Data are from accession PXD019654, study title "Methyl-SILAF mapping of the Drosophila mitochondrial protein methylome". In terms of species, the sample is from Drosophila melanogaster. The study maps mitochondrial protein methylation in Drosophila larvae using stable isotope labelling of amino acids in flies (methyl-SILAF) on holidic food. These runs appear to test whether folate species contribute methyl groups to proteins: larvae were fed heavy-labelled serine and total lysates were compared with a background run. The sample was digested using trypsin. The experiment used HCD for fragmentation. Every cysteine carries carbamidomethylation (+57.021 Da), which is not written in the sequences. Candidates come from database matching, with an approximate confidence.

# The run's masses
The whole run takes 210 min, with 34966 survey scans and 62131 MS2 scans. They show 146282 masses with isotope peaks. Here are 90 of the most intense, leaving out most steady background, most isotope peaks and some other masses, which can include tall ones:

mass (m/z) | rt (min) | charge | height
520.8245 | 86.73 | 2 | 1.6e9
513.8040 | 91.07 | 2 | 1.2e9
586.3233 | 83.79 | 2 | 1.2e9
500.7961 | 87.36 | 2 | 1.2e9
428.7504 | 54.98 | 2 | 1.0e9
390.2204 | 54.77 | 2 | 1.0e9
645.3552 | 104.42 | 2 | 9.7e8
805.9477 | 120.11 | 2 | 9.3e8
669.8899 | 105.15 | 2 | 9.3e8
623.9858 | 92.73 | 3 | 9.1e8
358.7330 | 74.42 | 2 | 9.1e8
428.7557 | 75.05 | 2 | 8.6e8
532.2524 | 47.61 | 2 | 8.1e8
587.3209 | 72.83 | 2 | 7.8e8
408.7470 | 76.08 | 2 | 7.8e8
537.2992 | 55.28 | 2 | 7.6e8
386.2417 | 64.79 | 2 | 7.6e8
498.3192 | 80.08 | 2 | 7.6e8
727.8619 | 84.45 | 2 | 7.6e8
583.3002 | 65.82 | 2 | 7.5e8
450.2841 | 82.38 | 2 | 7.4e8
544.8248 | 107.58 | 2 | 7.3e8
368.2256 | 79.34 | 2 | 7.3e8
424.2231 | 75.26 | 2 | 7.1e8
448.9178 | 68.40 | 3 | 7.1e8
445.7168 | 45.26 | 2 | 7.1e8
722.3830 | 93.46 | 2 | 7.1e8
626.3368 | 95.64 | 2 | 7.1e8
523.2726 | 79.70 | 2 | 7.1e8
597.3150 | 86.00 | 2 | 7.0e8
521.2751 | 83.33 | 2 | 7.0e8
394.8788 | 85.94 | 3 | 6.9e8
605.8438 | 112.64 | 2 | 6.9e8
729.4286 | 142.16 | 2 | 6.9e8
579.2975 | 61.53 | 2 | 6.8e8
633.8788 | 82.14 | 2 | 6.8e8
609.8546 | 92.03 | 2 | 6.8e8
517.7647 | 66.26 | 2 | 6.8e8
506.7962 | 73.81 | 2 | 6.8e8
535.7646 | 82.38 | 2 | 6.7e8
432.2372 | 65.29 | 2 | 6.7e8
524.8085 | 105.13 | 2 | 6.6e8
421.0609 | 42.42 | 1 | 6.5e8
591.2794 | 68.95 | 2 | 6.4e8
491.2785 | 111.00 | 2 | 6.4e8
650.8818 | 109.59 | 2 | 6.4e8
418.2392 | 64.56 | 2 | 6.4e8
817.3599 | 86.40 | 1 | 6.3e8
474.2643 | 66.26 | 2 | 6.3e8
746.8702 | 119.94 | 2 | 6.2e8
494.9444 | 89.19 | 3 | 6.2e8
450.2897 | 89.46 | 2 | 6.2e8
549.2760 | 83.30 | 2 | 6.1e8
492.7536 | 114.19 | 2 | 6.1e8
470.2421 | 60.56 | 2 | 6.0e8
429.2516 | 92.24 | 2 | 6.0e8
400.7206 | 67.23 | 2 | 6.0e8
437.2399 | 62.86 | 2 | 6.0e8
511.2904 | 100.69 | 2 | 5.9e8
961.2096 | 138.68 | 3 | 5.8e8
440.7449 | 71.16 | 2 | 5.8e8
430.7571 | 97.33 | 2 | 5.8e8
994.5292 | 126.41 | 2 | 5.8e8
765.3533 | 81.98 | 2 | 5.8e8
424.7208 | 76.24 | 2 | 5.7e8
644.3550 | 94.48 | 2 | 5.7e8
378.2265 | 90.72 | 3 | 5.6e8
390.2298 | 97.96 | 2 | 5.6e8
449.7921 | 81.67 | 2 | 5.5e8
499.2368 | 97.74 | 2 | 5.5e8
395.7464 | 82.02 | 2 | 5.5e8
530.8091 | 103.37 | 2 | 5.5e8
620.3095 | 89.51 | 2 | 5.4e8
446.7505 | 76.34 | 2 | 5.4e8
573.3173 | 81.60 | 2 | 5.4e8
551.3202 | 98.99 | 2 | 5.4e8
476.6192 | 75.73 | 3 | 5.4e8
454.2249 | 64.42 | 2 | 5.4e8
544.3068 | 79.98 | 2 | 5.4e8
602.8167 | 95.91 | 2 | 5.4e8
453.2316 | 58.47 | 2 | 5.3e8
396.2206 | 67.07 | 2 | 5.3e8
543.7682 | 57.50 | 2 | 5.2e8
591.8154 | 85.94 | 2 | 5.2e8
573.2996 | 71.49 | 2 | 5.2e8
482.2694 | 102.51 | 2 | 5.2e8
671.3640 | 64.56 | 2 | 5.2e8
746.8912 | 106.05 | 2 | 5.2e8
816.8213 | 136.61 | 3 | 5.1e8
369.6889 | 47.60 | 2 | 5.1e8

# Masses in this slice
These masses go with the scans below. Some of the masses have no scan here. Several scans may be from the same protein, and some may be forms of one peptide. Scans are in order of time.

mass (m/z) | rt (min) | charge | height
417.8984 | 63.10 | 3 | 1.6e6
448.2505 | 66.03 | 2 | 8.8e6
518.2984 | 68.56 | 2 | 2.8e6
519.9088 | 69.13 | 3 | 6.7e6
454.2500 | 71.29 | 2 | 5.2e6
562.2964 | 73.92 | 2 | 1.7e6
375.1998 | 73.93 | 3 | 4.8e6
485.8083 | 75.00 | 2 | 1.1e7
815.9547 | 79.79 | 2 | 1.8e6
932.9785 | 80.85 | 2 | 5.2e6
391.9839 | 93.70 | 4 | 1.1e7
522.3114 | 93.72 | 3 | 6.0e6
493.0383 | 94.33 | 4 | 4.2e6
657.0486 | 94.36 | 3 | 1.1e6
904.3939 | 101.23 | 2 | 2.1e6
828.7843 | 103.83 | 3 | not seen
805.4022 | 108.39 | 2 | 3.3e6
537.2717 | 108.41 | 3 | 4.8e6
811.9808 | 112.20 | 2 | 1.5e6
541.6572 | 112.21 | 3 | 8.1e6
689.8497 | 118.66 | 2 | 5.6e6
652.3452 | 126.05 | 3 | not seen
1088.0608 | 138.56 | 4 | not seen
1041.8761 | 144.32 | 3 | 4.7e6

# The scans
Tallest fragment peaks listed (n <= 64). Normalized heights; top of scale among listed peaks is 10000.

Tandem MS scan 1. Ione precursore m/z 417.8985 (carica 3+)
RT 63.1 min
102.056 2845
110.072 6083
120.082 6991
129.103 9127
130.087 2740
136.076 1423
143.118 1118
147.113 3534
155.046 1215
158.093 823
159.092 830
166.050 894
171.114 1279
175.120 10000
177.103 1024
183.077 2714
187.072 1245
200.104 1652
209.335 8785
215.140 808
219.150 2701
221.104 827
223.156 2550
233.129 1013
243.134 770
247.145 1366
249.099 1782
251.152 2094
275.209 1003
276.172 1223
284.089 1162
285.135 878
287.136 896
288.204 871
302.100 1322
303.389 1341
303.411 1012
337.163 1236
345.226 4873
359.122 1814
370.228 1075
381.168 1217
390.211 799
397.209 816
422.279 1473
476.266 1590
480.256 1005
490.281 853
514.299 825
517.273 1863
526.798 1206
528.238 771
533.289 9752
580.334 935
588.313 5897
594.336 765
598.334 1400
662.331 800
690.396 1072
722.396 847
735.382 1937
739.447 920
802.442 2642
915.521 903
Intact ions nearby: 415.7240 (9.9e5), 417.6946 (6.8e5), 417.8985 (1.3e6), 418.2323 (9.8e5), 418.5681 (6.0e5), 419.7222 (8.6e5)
Identified fragments: 110.072 imm. H, 120.082 imm. F, 129.103 y1-18, 130.087 y1-17, 147.113 y1, 159.092 imm. W, 183.077 b2-17, 200.104 b2, 275.209 y2, 337.163 b3, 381.168 int GWH, 422.279 y3, 526.798 y8^2, 528.238 int GWHF, 802.442 y6, 915.521 y7
Suggested sequence: AQHIGWHFKK - 99%
Source protein: Large ribosomal subunit protein mL37 (mRpL37, Q9VGW9)

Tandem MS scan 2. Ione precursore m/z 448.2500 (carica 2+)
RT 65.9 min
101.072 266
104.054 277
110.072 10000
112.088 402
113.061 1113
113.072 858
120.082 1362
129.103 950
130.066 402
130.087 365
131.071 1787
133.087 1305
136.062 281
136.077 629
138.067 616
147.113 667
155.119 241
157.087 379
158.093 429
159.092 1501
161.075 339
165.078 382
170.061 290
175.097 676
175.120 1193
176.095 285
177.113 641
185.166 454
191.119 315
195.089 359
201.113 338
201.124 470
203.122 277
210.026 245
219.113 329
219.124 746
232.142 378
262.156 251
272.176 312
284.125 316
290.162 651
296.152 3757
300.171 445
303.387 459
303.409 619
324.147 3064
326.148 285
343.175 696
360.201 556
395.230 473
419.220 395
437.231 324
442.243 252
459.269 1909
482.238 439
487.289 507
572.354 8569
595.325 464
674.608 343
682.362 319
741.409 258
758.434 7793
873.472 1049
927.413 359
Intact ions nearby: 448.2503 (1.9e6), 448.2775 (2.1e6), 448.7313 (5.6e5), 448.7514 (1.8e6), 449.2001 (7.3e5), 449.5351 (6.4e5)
Identified fragments: 101.072 imm. Q, 110.072 imm. H, 112.088 imm. R-17, 158.093 y1-17, 159.092 imm. W, 175.120 y1, 232.142 y2, 272.176 int WL-28, 296.152 a2, 300.171 int WL, 324.147 b2, 343.175 y3-17, 360.201 y3, 419.220 b3-18, 437.231 b3, 442.243 y4-17, 459.269 y4, 572.354 y5, 741.409 y6-17, 758.434 y6
Suggested sequence: HWLVQGR - 99%
Source protein: Large ribosomal subunit protein mL37 (mRpL37, Q9VGW9)

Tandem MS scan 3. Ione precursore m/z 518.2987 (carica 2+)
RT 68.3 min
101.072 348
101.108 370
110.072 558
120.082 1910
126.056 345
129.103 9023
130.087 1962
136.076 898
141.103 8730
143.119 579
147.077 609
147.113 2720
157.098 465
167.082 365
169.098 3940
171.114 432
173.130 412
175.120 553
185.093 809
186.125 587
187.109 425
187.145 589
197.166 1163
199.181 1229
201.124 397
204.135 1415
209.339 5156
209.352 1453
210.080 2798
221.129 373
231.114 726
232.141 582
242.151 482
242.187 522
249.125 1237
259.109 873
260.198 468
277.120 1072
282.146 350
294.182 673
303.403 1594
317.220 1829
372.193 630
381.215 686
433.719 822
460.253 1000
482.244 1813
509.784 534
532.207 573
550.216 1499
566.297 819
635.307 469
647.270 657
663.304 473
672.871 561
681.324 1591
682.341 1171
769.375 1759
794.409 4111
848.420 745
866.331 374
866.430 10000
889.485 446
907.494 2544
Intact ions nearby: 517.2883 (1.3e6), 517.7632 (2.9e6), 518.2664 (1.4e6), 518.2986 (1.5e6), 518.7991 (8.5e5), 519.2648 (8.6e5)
Identified fragments: 101.108 a1, 120.082 imm. F, 129.103 y1-18, 130.087 y1-17, 147.113 y1, 242.187 b2, 294.182 y2, 381.215 y3, 509.784 precursor-17^2, 566.297 y5, 681.324 y6, 794.409 y7, 889.485 b8, 907.494 y8
Suggested sequence: KLIDNASFK - 99%
Source protein: Large ribosomal subunit protein mL37 (mRpL37, Q9VGW9)
Another precursor seems to contribute: APPSYSDLGK (2+, m/z 517.77): 169.098 b2, 204.135 y2, 317.220 y3, 682.341 y6, 769.375 y7, 866.430 y8

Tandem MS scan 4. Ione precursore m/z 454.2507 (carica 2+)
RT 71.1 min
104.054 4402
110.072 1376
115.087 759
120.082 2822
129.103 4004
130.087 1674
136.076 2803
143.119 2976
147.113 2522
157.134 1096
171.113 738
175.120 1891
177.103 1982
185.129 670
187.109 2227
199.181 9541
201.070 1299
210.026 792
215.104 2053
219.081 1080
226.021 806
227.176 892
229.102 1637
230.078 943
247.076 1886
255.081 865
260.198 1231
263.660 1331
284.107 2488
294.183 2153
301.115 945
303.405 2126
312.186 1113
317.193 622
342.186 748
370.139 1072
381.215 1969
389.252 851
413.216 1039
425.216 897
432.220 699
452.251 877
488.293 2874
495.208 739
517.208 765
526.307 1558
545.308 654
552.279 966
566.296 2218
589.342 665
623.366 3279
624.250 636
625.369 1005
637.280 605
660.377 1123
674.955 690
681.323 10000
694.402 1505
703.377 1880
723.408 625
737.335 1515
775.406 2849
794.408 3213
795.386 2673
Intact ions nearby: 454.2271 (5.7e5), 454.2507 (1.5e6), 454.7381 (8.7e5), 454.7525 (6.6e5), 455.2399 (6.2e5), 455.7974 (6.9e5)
Against scan 3, this peptide measures about 128.10 Da lighter. Shared peaks include that scan's y1, y2, y3, y5, y6 and y7.
Identified fragments: 120.082 imm. F, 129.103 y1-18, 130.087 y1-17, 147.113 y1, 199.181 a2, 227.176 b2, 294.183 y2, 301.115 int DNA, 381.215 y3, 452.251 y4, 566.296 y5, 681.323 y6, 794.408 y7
Suggested sequence: LIDNASFK - 99%
Source protein: Large ribosomal subunit protein mL37 (mRpL37, Q9VGW9)

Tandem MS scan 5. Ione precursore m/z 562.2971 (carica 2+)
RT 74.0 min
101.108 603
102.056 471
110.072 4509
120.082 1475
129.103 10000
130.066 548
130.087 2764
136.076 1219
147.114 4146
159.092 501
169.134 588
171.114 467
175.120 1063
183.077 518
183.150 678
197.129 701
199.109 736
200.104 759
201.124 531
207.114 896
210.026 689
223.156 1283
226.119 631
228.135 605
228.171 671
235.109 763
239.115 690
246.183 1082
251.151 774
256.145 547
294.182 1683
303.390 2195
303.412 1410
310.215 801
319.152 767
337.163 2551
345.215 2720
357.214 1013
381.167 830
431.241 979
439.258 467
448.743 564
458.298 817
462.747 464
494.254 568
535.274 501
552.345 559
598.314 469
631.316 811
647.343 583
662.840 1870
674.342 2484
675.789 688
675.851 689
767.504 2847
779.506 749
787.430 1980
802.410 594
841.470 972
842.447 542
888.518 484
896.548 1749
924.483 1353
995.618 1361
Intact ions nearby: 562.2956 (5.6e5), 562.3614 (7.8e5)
Compared with scan 1, this peptide measures about 128.09 Da lighter. The peaks in common include scan 1's b2, b3 and y1. Shifted by that mass, divided by the ion's charge: scan 1's y3 to 294.182 (y2 here), y6 to 674.342 (y5 here), y7 to 787.430 (y6 here), y8^2 to 462.747 (y7^2 here).
Identified fragments: 101.108 imm. K, 110.072 imm. H, 120.082 imm. F, 129.103 y1-18, 130.087 y1-17, 147.114 y1, 159.092 imm. W, 183.077 b2-17, 200.104 b2, 294.182 y2, 319.152 b3-18, 337.163 b3, 381.167 int GWH, 431.241 y3, 462.747 y7^2, 494.254 int HIGW, 674.342 y5, 787.430 y6, 924.483 y7
Suggested sequence: AQHIGWHFK - 99%
Source protein: Large ribosomal subunit protein mL37 (mRpL37, Q9VGW9)

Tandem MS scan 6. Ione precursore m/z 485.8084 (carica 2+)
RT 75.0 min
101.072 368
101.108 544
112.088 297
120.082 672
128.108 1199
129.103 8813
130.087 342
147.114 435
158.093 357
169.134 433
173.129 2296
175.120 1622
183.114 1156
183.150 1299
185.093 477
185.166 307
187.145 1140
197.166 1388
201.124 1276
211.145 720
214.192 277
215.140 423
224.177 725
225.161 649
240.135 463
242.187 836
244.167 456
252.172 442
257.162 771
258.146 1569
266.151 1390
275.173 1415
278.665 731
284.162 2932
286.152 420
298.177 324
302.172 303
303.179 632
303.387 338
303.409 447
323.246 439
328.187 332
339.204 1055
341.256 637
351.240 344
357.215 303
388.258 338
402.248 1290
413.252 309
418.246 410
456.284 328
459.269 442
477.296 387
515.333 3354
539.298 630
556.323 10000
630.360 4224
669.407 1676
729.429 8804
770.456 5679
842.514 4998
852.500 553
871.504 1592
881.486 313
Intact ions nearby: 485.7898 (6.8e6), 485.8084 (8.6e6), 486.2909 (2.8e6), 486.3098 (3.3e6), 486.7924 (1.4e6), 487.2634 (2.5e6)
Identified fragments: 101.108 a1, 112.088 imm. R-17, 158.093 y1-17, 175.120 y1, 214.192 a2, 224.177 b2-18, 225.161 b2-17, 242.187 b2, 286.152 y3-17, 303.179 y3, 323.246 b3-18, 328.187 int LVD, 341.256 b3, 402.248 y4, 413.252 y8-17^2, 456.284 b4, 477.296 precursor-17^2, 515.333 y5, 630.360 y6, 729.429 y7, 842.514 y8
Suggested sequence: KLVDIVGAR - 99%
Source protein: Large ribosomal subunit protein mL37 (mRpL37, Q9VGW9)
Another precursor seems to contribute: VTTLPNGLR (2+, m/z 485.79): 201.124 b2, 302.172 b3, 459.269 y4, 556.323 y5, 669.407 y6, 770.456 y7, 871.504 y8

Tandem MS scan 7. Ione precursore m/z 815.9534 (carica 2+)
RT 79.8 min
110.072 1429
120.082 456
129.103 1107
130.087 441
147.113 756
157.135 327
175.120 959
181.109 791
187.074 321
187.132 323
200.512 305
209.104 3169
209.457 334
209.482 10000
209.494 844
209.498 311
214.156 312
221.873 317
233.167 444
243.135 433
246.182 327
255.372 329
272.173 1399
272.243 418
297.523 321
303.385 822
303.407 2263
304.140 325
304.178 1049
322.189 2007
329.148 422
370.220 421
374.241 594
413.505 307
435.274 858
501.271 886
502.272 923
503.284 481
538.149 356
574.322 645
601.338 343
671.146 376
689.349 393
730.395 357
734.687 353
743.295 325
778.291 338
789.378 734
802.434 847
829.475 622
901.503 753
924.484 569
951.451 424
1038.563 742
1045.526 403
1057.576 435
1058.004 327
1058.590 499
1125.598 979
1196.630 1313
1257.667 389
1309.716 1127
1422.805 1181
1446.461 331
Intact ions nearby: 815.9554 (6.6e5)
Identified fragments: 110.072 imm. H, 129.103 y1-18, 130.087 y1-17, 147.113 y1, 181.109 a2, 187.074 int DA, 209.104 b2, 246.182 y2, 304.178 b3-18, 322.189 b3, 329.148 int AEQ, 374.241 y3, 435.274 b4, 503.284 y4, 574.322 y5, 689.349 y6, 802.434 y7, 829.475 b8, 901.503 y8, 1038.563 y9, 1057.576 b10, 1125.598 y10, 1196.630 y11, 1257.667 b12, 1309.716 y12, 1422.805 y13
Suggested sequence: HAILASHVLDAEQVK - 99%
Source protein: Large ribosomal subunit protein mL37 (mRpL37, Q9VGW9)

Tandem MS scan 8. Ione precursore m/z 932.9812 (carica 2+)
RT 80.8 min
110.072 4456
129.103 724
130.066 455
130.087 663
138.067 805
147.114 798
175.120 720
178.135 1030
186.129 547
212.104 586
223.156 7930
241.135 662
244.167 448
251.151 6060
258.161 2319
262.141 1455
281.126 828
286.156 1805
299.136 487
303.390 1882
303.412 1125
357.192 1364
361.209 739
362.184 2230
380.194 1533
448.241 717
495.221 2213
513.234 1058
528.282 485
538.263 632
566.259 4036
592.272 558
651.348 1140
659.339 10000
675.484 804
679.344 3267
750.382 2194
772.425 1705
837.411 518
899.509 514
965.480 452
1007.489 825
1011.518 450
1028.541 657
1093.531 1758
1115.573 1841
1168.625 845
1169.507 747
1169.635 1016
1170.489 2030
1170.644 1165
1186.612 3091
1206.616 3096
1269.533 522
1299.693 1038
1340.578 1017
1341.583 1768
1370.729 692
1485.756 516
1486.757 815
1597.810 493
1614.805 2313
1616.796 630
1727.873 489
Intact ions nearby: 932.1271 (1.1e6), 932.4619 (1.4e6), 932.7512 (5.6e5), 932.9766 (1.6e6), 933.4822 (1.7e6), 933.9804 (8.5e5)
Identified fragments: 110.072 imm. H, 129.103 y1-18, 130.087 y1-17, 147.114 y1, 212.104 int PN, 223.156 a2, 251.151 b2, 262.141 y2, 281.126 int PNS-18, 299.136 int PNS, 361.209 y3, 362.184 b3-18, 380.194 b3, 448.241 y4, 495.221 b4, 513.234 int PNSVD, 538.263 b10-18^2, 566.259 b5, 651.348 a6, 659.339 y6, 679.344 b6, 750.382 b7, 772.425 y7, 837.411 b8, 965.480 b9, 1011.518 y9-17, 1028.541 y9, 1093.531 b10, 1115.573 y10, 1186.612 y11, 1206.616 b11, 1299.693 y12, 1370.729 y13, 1485.756 y14, 1486.757 y14+i, 1614.805 y15, 1727.873 y16
Suggested sequence: HIEDAIASQQLPNSVDK - 99%
Source protein: Large ribosomal subunit protein mL37 (mRpL37, Q9VGW9)

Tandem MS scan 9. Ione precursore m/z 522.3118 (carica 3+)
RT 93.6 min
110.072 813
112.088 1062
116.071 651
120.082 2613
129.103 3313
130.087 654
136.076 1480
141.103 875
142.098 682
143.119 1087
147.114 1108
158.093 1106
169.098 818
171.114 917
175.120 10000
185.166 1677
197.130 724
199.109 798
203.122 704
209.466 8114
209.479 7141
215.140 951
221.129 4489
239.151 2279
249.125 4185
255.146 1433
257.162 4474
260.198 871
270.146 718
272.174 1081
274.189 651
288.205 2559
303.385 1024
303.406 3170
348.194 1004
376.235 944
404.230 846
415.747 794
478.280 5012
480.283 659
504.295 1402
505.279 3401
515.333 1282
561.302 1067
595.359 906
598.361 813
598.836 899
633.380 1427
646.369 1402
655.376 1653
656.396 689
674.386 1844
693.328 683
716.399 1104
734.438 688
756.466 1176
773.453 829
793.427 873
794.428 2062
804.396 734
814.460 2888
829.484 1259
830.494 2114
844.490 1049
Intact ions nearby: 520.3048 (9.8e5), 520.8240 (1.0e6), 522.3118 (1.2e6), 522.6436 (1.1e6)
Identified fragments: 112.088 imm. R-17, 120.082 imm. F, 158.093 y1-17, 175.120 y1, 239.151 b2-17, 255.146 y2-17, 272.174 y2, 376.235 b6^2, 595.359 b5, 598.836 y10^2, 646.369 y5, 655.376 y11^2, 734.438 b6-17, 814.460 y7, 830.494 b7-18
Suggested sequence: VRLPERPAFNLPR - 99%
Source protein: Large ribosomal subunit protein mL37 (mRpL37, Q9VGW9)

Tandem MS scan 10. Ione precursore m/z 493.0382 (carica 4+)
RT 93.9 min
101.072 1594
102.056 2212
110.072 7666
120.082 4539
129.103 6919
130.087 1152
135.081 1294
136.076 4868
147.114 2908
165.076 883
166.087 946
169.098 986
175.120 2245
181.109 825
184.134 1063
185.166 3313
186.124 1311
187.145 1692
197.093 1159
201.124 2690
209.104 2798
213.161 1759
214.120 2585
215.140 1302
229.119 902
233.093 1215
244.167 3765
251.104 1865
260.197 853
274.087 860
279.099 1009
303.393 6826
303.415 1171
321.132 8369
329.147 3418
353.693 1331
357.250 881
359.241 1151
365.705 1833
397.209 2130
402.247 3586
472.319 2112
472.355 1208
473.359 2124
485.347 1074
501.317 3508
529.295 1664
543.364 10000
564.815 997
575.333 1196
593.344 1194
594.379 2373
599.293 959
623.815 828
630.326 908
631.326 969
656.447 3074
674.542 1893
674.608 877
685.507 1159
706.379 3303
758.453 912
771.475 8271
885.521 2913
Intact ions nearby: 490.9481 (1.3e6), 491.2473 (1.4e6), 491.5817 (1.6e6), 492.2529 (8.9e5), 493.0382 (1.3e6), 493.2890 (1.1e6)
Identified fragments: 101.072 imm. Q, 102.056 imm. E, 110.072 imm. H, 129.103 y1-18, 130.087 y1-17, 147.114 y1, 181.109 a2, 209.104 b2, 244.167 y2, 357.250 y3, 365.705 b7^2, 485.347 y4, 529.295 b10^2, 564.815 b11^2, 575.333 b6-18, 593.344 b6
Suggested sequence: HAILASHVLDAEQVKLPK - 99%
Source protein: Large ribosomal subunit protein mL37 (mRpL37, Q9VGW9)

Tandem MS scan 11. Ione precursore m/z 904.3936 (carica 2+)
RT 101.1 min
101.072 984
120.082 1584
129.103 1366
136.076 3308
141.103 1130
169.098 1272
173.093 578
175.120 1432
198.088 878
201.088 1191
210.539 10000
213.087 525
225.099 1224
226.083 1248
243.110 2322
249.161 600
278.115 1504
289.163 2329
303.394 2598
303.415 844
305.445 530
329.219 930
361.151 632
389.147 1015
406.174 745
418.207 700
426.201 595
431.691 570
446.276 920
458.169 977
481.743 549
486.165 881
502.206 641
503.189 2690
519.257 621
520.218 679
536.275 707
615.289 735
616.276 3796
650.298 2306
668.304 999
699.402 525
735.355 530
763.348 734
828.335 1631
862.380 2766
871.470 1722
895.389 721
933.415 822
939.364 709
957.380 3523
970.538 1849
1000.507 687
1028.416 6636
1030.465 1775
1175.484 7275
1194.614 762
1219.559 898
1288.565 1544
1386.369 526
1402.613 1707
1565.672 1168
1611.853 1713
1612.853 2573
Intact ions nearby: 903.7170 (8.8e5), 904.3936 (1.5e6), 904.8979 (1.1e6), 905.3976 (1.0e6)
Identified fragments: 101.072 a1, 120.082 imm. F, 136.076 imm. Y, 173.093 int AE-28, 175.120 y1, 201.088 int AE, 225.099 b2-18, 226.083 b2-17, 243.110 b2, 278.115 int NY, 289.163 y3, 389.147 b3-17, 406.174 b3, 418.207 y4, 502.206 b4-18, 503.189 b4-17, 520.218 b4, 615.289 b5-18, 616.276 b5-17, 650.298 y6-18, 668.304 y6, 763.348 b6-17, 828.335 y7, 895.389 precursor-18^2, 939.364 y8-18, 957.380 y8, 1028.416 y9, 1175.484 y10, 1288.565 y11, 1402.613 y12, 1565.672 y13
Suggested sequence: QNYNLFAECSYEGGR - 99%
Source protein: Large ribosomal subunit protein mL37 (mRpL37, Q9VGW9)

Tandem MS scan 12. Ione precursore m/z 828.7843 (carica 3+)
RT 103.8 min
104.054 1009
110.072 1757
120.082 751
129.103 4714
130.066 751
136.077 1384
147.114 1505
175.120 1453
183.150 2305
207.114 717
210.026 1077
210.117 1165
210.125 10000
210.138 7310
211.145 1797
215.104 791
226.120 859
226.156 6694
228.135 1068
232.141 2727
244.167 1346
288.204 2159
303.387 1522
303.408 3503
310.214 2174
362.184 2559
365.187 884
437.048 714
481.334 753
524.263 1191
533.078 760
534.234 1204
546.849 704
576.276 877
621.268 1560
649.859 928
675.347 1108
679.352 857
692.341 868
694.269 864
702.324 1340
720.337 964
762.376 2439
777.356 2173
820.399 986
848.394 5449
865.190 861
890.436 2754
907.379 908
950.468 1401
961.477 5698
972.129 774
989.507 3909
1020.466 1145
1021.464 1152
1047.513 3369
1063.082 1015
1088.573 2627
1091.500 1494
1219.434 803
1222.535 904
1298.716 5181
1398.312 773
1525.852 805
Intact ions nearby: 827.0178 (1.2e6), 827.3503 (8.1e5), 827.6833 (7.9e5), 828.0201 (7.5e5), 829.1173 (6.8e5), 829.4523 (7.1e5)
Identified fragments: 110.072 imm. H, 175.120 y1, 207.114 b2-18, 228.135 int VGA, 232.141 y2, 310.214 int PIV, 362.184 b3, 534.234 b5, 576.276 y5, 621.268 b6, 649.859 y12^2, 675.347 y6, 692.341 a7, 702.324 b7-18, 720.337 b7, 762.376 y7, 777.356 b8, 820.399 a9, 848.394 b9, 890.436 y8, 961.477 b10, 989.507 y9, 1088.573 y10, 1298.716 y12
Suggested sequence: (pyro)-QLHGDSVGALPKPIVVQSVQTDGR - 99%
Source protein: Large ribosomal subunit protein mL37 (mRpL37, Q9VGW9)

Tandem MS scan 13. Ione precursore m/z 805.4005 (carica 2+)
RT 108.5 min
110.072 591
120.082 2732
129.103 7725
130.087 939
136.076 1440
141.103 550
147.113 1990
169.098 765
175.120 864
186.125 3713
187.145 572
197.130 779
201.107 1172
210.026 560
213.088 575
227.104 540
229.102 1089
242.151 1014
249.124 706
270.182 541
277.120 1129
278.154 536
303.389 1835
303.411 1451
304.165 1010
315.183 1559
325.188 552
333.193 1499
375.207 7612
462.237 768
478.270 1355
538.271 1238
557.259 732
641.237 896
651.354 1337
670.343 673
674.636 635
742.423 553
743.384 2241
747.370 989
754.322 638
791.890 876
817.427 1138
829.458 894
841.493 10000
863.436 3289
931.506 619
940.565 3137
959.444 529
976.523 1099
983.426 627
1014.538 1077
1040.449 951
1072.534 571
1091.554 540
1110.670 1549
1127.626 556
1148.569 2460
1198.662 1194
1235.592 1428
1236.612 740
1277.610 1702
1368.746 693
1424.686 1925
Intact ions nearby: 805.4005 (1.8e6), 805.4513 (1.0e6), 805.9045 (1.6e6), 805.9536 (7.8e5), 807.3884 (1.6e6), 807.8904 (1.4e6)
Identified fragments: 120.082 imm. F, 129.103 y1-18, 130.087 y1-17, 136.076 imm. Y, 147.113 y1, 169.098 b2-17, 186.125 b2, 201.107 int PM-28, 213.088 int PD, 229.102 int PM, 249.124 int FE-28, 277.120 int FE, 278.154 y2, 315.183 b3-18, 333.193 b3, 375.207 y3, 462.237 b4, 538.271 y4, 651.354 y5, 747.370 b7, 863.436 y7, 959.444 b9, 976.523 y8, 1072.534 b10, 1091.554 y9, 1148.569 y10, 1235.592 b11, 1277.610 y11, 1424.686 y12
Suggested sequence: GKFEGDLPDLYPMK - 99%
Source protein: Large ribosomal subunit protein mL37 (mRpL37, Q9VGW9)

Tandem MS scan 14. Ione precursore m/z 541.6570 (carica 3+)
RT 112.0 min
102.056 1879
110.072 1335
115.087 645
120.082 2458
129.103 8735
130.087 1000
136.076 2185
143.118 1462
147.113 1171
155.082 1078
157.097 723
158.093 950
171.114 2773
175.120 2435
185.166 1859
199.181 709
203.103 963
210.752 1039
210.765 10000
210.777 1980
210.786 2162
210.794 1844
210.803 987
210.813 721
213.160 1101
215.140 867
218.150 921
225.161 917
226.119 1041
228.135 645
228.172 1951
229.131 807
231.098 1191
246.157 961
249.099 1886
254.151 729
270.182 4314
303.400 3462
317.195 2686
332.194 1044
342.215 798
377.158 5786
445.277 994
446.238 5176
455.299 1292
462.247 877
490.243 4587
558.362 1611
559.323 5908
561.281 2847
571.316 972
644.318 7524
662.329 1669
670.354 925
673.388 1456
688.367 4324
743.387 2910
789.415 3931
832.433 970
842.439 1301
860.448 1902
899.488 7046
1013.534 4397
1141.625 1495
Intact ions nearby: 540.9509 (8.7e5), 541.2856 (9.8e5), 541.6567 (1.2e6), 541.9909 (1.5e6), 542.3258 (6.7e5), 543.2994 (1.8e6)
Identified fragments: 102.056 imm. E, 129.103 y1-18, 130.087 y1-17, 143.118 a2, 147.113 y1, 171.114 b2, 218.150 y2, 270.182 b3, 332.194 y3, 342.215 int VKN, 445.277 y4, 455.299 int LVKN, 558.362 y5, 571.316 y10^2, 673.388 y6, 899.488 y8, 1013.534 y9, 1141.625 y10
Suggested sequence: LGVLVKNPEDLLNAK - 99%
Source protein: Large ribosomal subunit protein mL37 (mRpL37, Q9VGW9)

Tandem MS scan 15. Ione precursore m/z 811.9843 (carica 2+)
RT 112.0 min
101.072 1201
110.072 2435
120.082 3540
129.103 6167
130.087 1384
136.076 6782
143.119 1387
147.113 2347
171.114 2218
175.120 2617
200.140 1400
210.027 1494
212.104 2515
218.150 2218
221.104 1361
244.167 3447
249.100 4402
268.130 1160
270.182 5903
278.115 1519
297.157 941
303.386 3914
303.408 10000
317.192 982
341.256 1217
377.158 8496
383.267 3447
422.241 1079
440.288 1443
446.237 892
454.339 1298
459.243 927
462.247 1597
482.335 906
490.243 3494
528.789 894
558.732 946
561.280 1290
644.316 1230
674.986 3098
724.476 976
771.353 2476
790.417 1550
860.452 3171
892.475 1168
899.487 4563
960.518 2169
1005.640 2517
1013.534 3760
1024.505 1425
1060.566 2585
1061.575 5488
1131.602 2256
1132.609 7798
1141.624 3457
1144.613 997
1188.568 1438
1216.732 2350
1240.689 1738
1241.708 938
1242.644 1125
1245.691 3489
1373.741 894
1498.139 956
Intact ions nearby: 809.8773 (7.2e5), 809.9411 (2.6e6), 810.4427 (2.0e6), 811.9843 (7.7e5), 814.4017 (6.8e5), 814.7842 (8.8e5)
The same neutral mass as scan 14, at another charge and at about the same time. Shared peaks include that scan's b2, b3, y1, y2, y8, y9 and y10.
Identified fragments: 129.103 y1-18, 130.087 y1-17, 143.119 a2, 147.113 y1, 171.114 b2, 200.140 y2-18, 218.150 y2, 270.182 b3, 341.256 int LVK, 383.267 b4, 454.339 a5, 482.335 b5, 724.476 b7, 899.487 y8, 1013.534 y9, 1141.624 y10, 1240.689 y11
Suggested sequence: LGVLVKNPEDLLNAK - 99%
Source protein: Large ribosomal subunit protein mL37 (mRpL37, Q9VGW9)

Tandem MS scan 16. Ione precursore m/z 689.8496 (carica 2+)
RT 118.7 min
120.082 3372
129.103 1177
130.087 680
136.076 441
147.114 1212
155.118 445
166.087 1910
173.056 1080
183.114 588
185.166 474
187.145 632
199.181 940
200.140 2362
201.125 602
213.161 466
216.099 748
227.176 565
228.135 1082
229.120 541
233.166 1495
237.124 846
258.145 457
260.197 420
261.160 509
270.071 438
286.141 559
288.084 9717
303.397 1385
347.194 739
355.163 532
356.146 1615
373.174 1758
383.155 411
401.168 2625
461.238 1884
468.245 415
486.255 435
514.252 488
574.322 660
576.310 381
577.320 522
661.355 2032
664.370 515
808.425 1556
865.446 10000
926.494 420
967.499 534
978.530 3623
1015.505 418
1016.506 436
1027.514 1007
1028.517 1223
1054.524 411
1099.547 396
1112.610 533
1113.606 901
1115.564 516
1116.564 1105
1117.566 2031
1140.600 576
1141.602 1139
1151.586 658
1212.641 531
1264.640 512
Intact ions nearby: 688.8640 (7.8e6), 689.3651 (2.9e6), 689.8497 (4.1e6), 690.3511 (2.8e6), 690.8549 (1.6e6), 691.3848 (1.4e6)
Identified fragments: 120.082 imm. F, 129.103 y1-18, 130.087 y1-17, 147.114 y1, 173.056 b2, 183.114 int SI-18, 199.181 int LL-28, 200.140 int IN-28, 201.125 int SI, 227.176 int LL, 228.135 int IN, 229.120 int DL, 258.145 y2-18, 270.071 b3-18, 286.141 int GDL, 288.084 b3, 347.194 y3, 373.174 a4, 383.155 b4-18, 401.168 b4, 461.238 y4, 486.255 a5, 514.252 b5, 574.322 y5, 661.355 y6, 808.425 y7, 865.446 y8, 978.530 y9
Suggested sequence: DGDLLGFSINAEK - 99%
Source protein: Large ribosomal subunit protein mL37 (mRpL37, Q9VGW9)

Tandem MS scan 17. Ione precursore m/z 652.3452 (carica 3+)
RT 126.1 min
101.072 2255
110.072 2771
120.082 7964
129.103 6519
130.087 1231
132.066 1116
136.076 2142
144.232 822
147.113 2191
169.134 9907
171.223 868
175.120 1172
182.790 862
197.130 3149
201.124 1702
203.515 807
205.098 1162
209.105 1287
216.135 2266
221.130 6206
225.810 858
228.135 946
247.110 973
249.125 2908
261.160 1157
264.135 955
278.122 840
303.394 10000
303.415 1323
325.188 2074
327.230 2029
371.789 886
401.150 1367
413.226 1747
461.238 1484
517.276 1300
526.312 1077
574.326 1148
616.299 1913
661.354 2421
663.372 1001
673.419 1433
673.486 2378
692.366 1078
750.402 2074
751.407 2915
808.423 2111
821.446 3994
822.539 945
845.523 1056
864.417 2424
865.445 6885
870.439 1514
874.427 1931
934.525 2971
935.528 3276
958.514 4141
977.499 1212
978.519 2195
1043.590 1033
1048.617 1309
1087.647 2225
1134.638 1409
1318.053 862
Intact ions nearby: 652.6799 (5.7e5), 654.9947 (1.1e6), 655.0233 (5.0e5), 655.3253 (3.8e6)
Compared with scan 16, this peptide measures about 576.33 Da heavier. Recurring here: that scan's y1, y4, y5, y6, y7 and y8. Shifted by that mass: scan 16's b3 to 864.417 (b8 here), b4 to 977.499 (b9 here).
Identified fragments: 120.082 imm. F, 129.103 y1-18, 130.087 y1-17, 147.113 y1, 221.130 a2, 249.125 b2, 461.238 y4, 574.326 y5, 661.354 y6, 692.366 b6, 808.423 y7, 864.417 b8, 865.445 y8, 977.499 b9
Suggested sequence: TFLSKDGDLLGFSINAEK - 99%
Source protein: Large ribosomal subunit protein mL37 (mRpL37, Q9VGW9)

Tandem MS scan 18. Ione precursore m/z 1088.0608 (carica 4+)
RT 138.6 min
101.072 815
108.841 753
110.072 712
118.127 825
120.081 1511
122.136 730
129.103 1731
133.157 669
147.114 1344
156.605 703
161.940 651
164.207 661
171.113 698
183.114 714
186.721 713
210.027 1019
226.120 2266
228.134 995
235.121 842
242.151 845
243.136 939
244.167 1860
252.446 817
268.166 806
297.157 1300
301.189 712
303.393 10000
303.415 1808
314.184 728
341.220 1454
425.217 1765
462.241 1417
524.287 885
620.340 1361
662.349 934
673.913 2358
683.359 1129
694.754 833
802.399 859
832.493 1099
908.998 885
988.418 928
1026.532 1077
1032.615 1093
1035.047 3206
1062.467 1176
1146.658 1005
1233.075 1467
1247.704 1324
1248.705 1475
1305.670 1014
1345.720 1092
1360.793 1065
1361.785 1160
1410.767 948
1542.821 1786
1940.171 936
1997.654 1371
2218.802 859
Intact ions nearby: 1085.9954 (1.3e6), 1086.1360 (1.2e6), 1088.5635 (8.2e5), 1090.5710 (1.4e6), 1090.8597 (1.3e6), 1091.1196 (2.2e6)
Identified fragments: 101.072 imm. Q, 110.072 imm. H, 120.081 imm. F, 129.103 y1-18, 147.114 y1, 235.121 b2, 244.167 y2, 620.340 y5, 832.493 y7, 1032.615 y9, 1062.467 b18^2, 1146.658 y10, 1247.704 y11, 1248.705 y11+i, 1360.793 y12, 1361.785 y12+i
Suggested sequence: HPDWHPTVCNTYSDNSVLIGGLPQAQVLTNSIVIQTFPK picked at isotope +2 - 80%; alternatively none of these - 20%
Source protein: Large ribosomal subunit protein mL37 (mRpL37, Q9VGW9), if the peptide is right

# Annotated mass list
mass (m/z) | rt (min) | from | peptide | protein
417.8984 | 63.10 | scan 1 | AQHIGWHFKK | mRpL37
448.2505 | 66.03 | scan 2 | HWLVQGR | mRpL37
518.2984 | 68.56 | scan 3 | KLIDNASFK | mRpL37
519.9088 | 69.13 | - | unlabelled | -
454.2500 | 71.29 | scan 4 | LIDNASFK | mRpL37
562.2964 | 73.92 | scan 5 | AQHIGWHFK | mRpL37
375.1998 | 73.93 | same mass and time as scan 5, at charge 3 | AQHIGWHFK | mRpL37
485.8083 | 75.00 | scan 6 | KLVDIVGAR | mRpL37
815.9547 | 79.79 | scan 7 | HAILASHVLDAEQVK | mRpL37
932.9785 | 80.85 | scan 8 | HIEDAIASQQLPNSVDK | mRpL37
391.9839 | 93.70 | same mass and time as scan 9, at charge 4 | VRLPERPAFNLPR | mRpL37
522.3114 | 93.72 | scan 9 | VRLPERPAFNLPR | mRpL37
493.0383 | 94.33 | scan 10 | HAILASHVLDAEQVKLPK | mRpL37
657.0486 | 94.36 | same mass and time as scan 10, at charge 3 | HAILASHVLDAEQVKLPK | mRpL37
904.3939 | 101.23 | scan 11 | QNYNLFAECSYEGGR | mRpL37
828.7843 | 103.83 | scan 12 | (pyro)-QLHGDSVGALPKPIVVQSVQTDGR | mRpL37
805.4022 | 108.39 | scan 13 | GKFEGDLPDLYPMK | mRpL37
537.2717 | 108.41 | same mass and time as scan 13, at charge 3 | GKFEGDLPDLYPMK | mRpL37
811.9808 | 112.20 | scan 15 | LGVLVKNPEDLLNAK | mRpL37
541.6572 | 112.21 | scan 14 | LGVLVKNPEDLLNAK | mRpL37
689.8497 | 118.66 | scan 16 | DGDLLGFSINAEK | mRpL37
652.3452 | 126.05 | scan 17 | TFLSKDGDLLGFSINAEK | mRpL37
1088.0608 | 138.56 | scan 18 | HPDWHPTVCNTYSDNSVLIGGLPQAQVLTNSIVIQTFPK picked at isotope +2 (uncertain) | mRpL37, if the peptide is right
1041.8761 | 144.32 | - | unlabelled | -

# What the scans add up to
- Scans 1, 2, 3, 4, 5, 6, 7, 8, 9, 10, 11, 12, 13, 14, 15, 16 and 17: 16 peptides of Large ribosomal subunit protein mL37 (mRpL37, Q9VGW9). These scans cover residues 9-25, 40-54, 58-66, 115-131, 135-165, 199-225, 238-251, 322-345 and 373-387 of its 408 residues. Scan 18 may belong here too.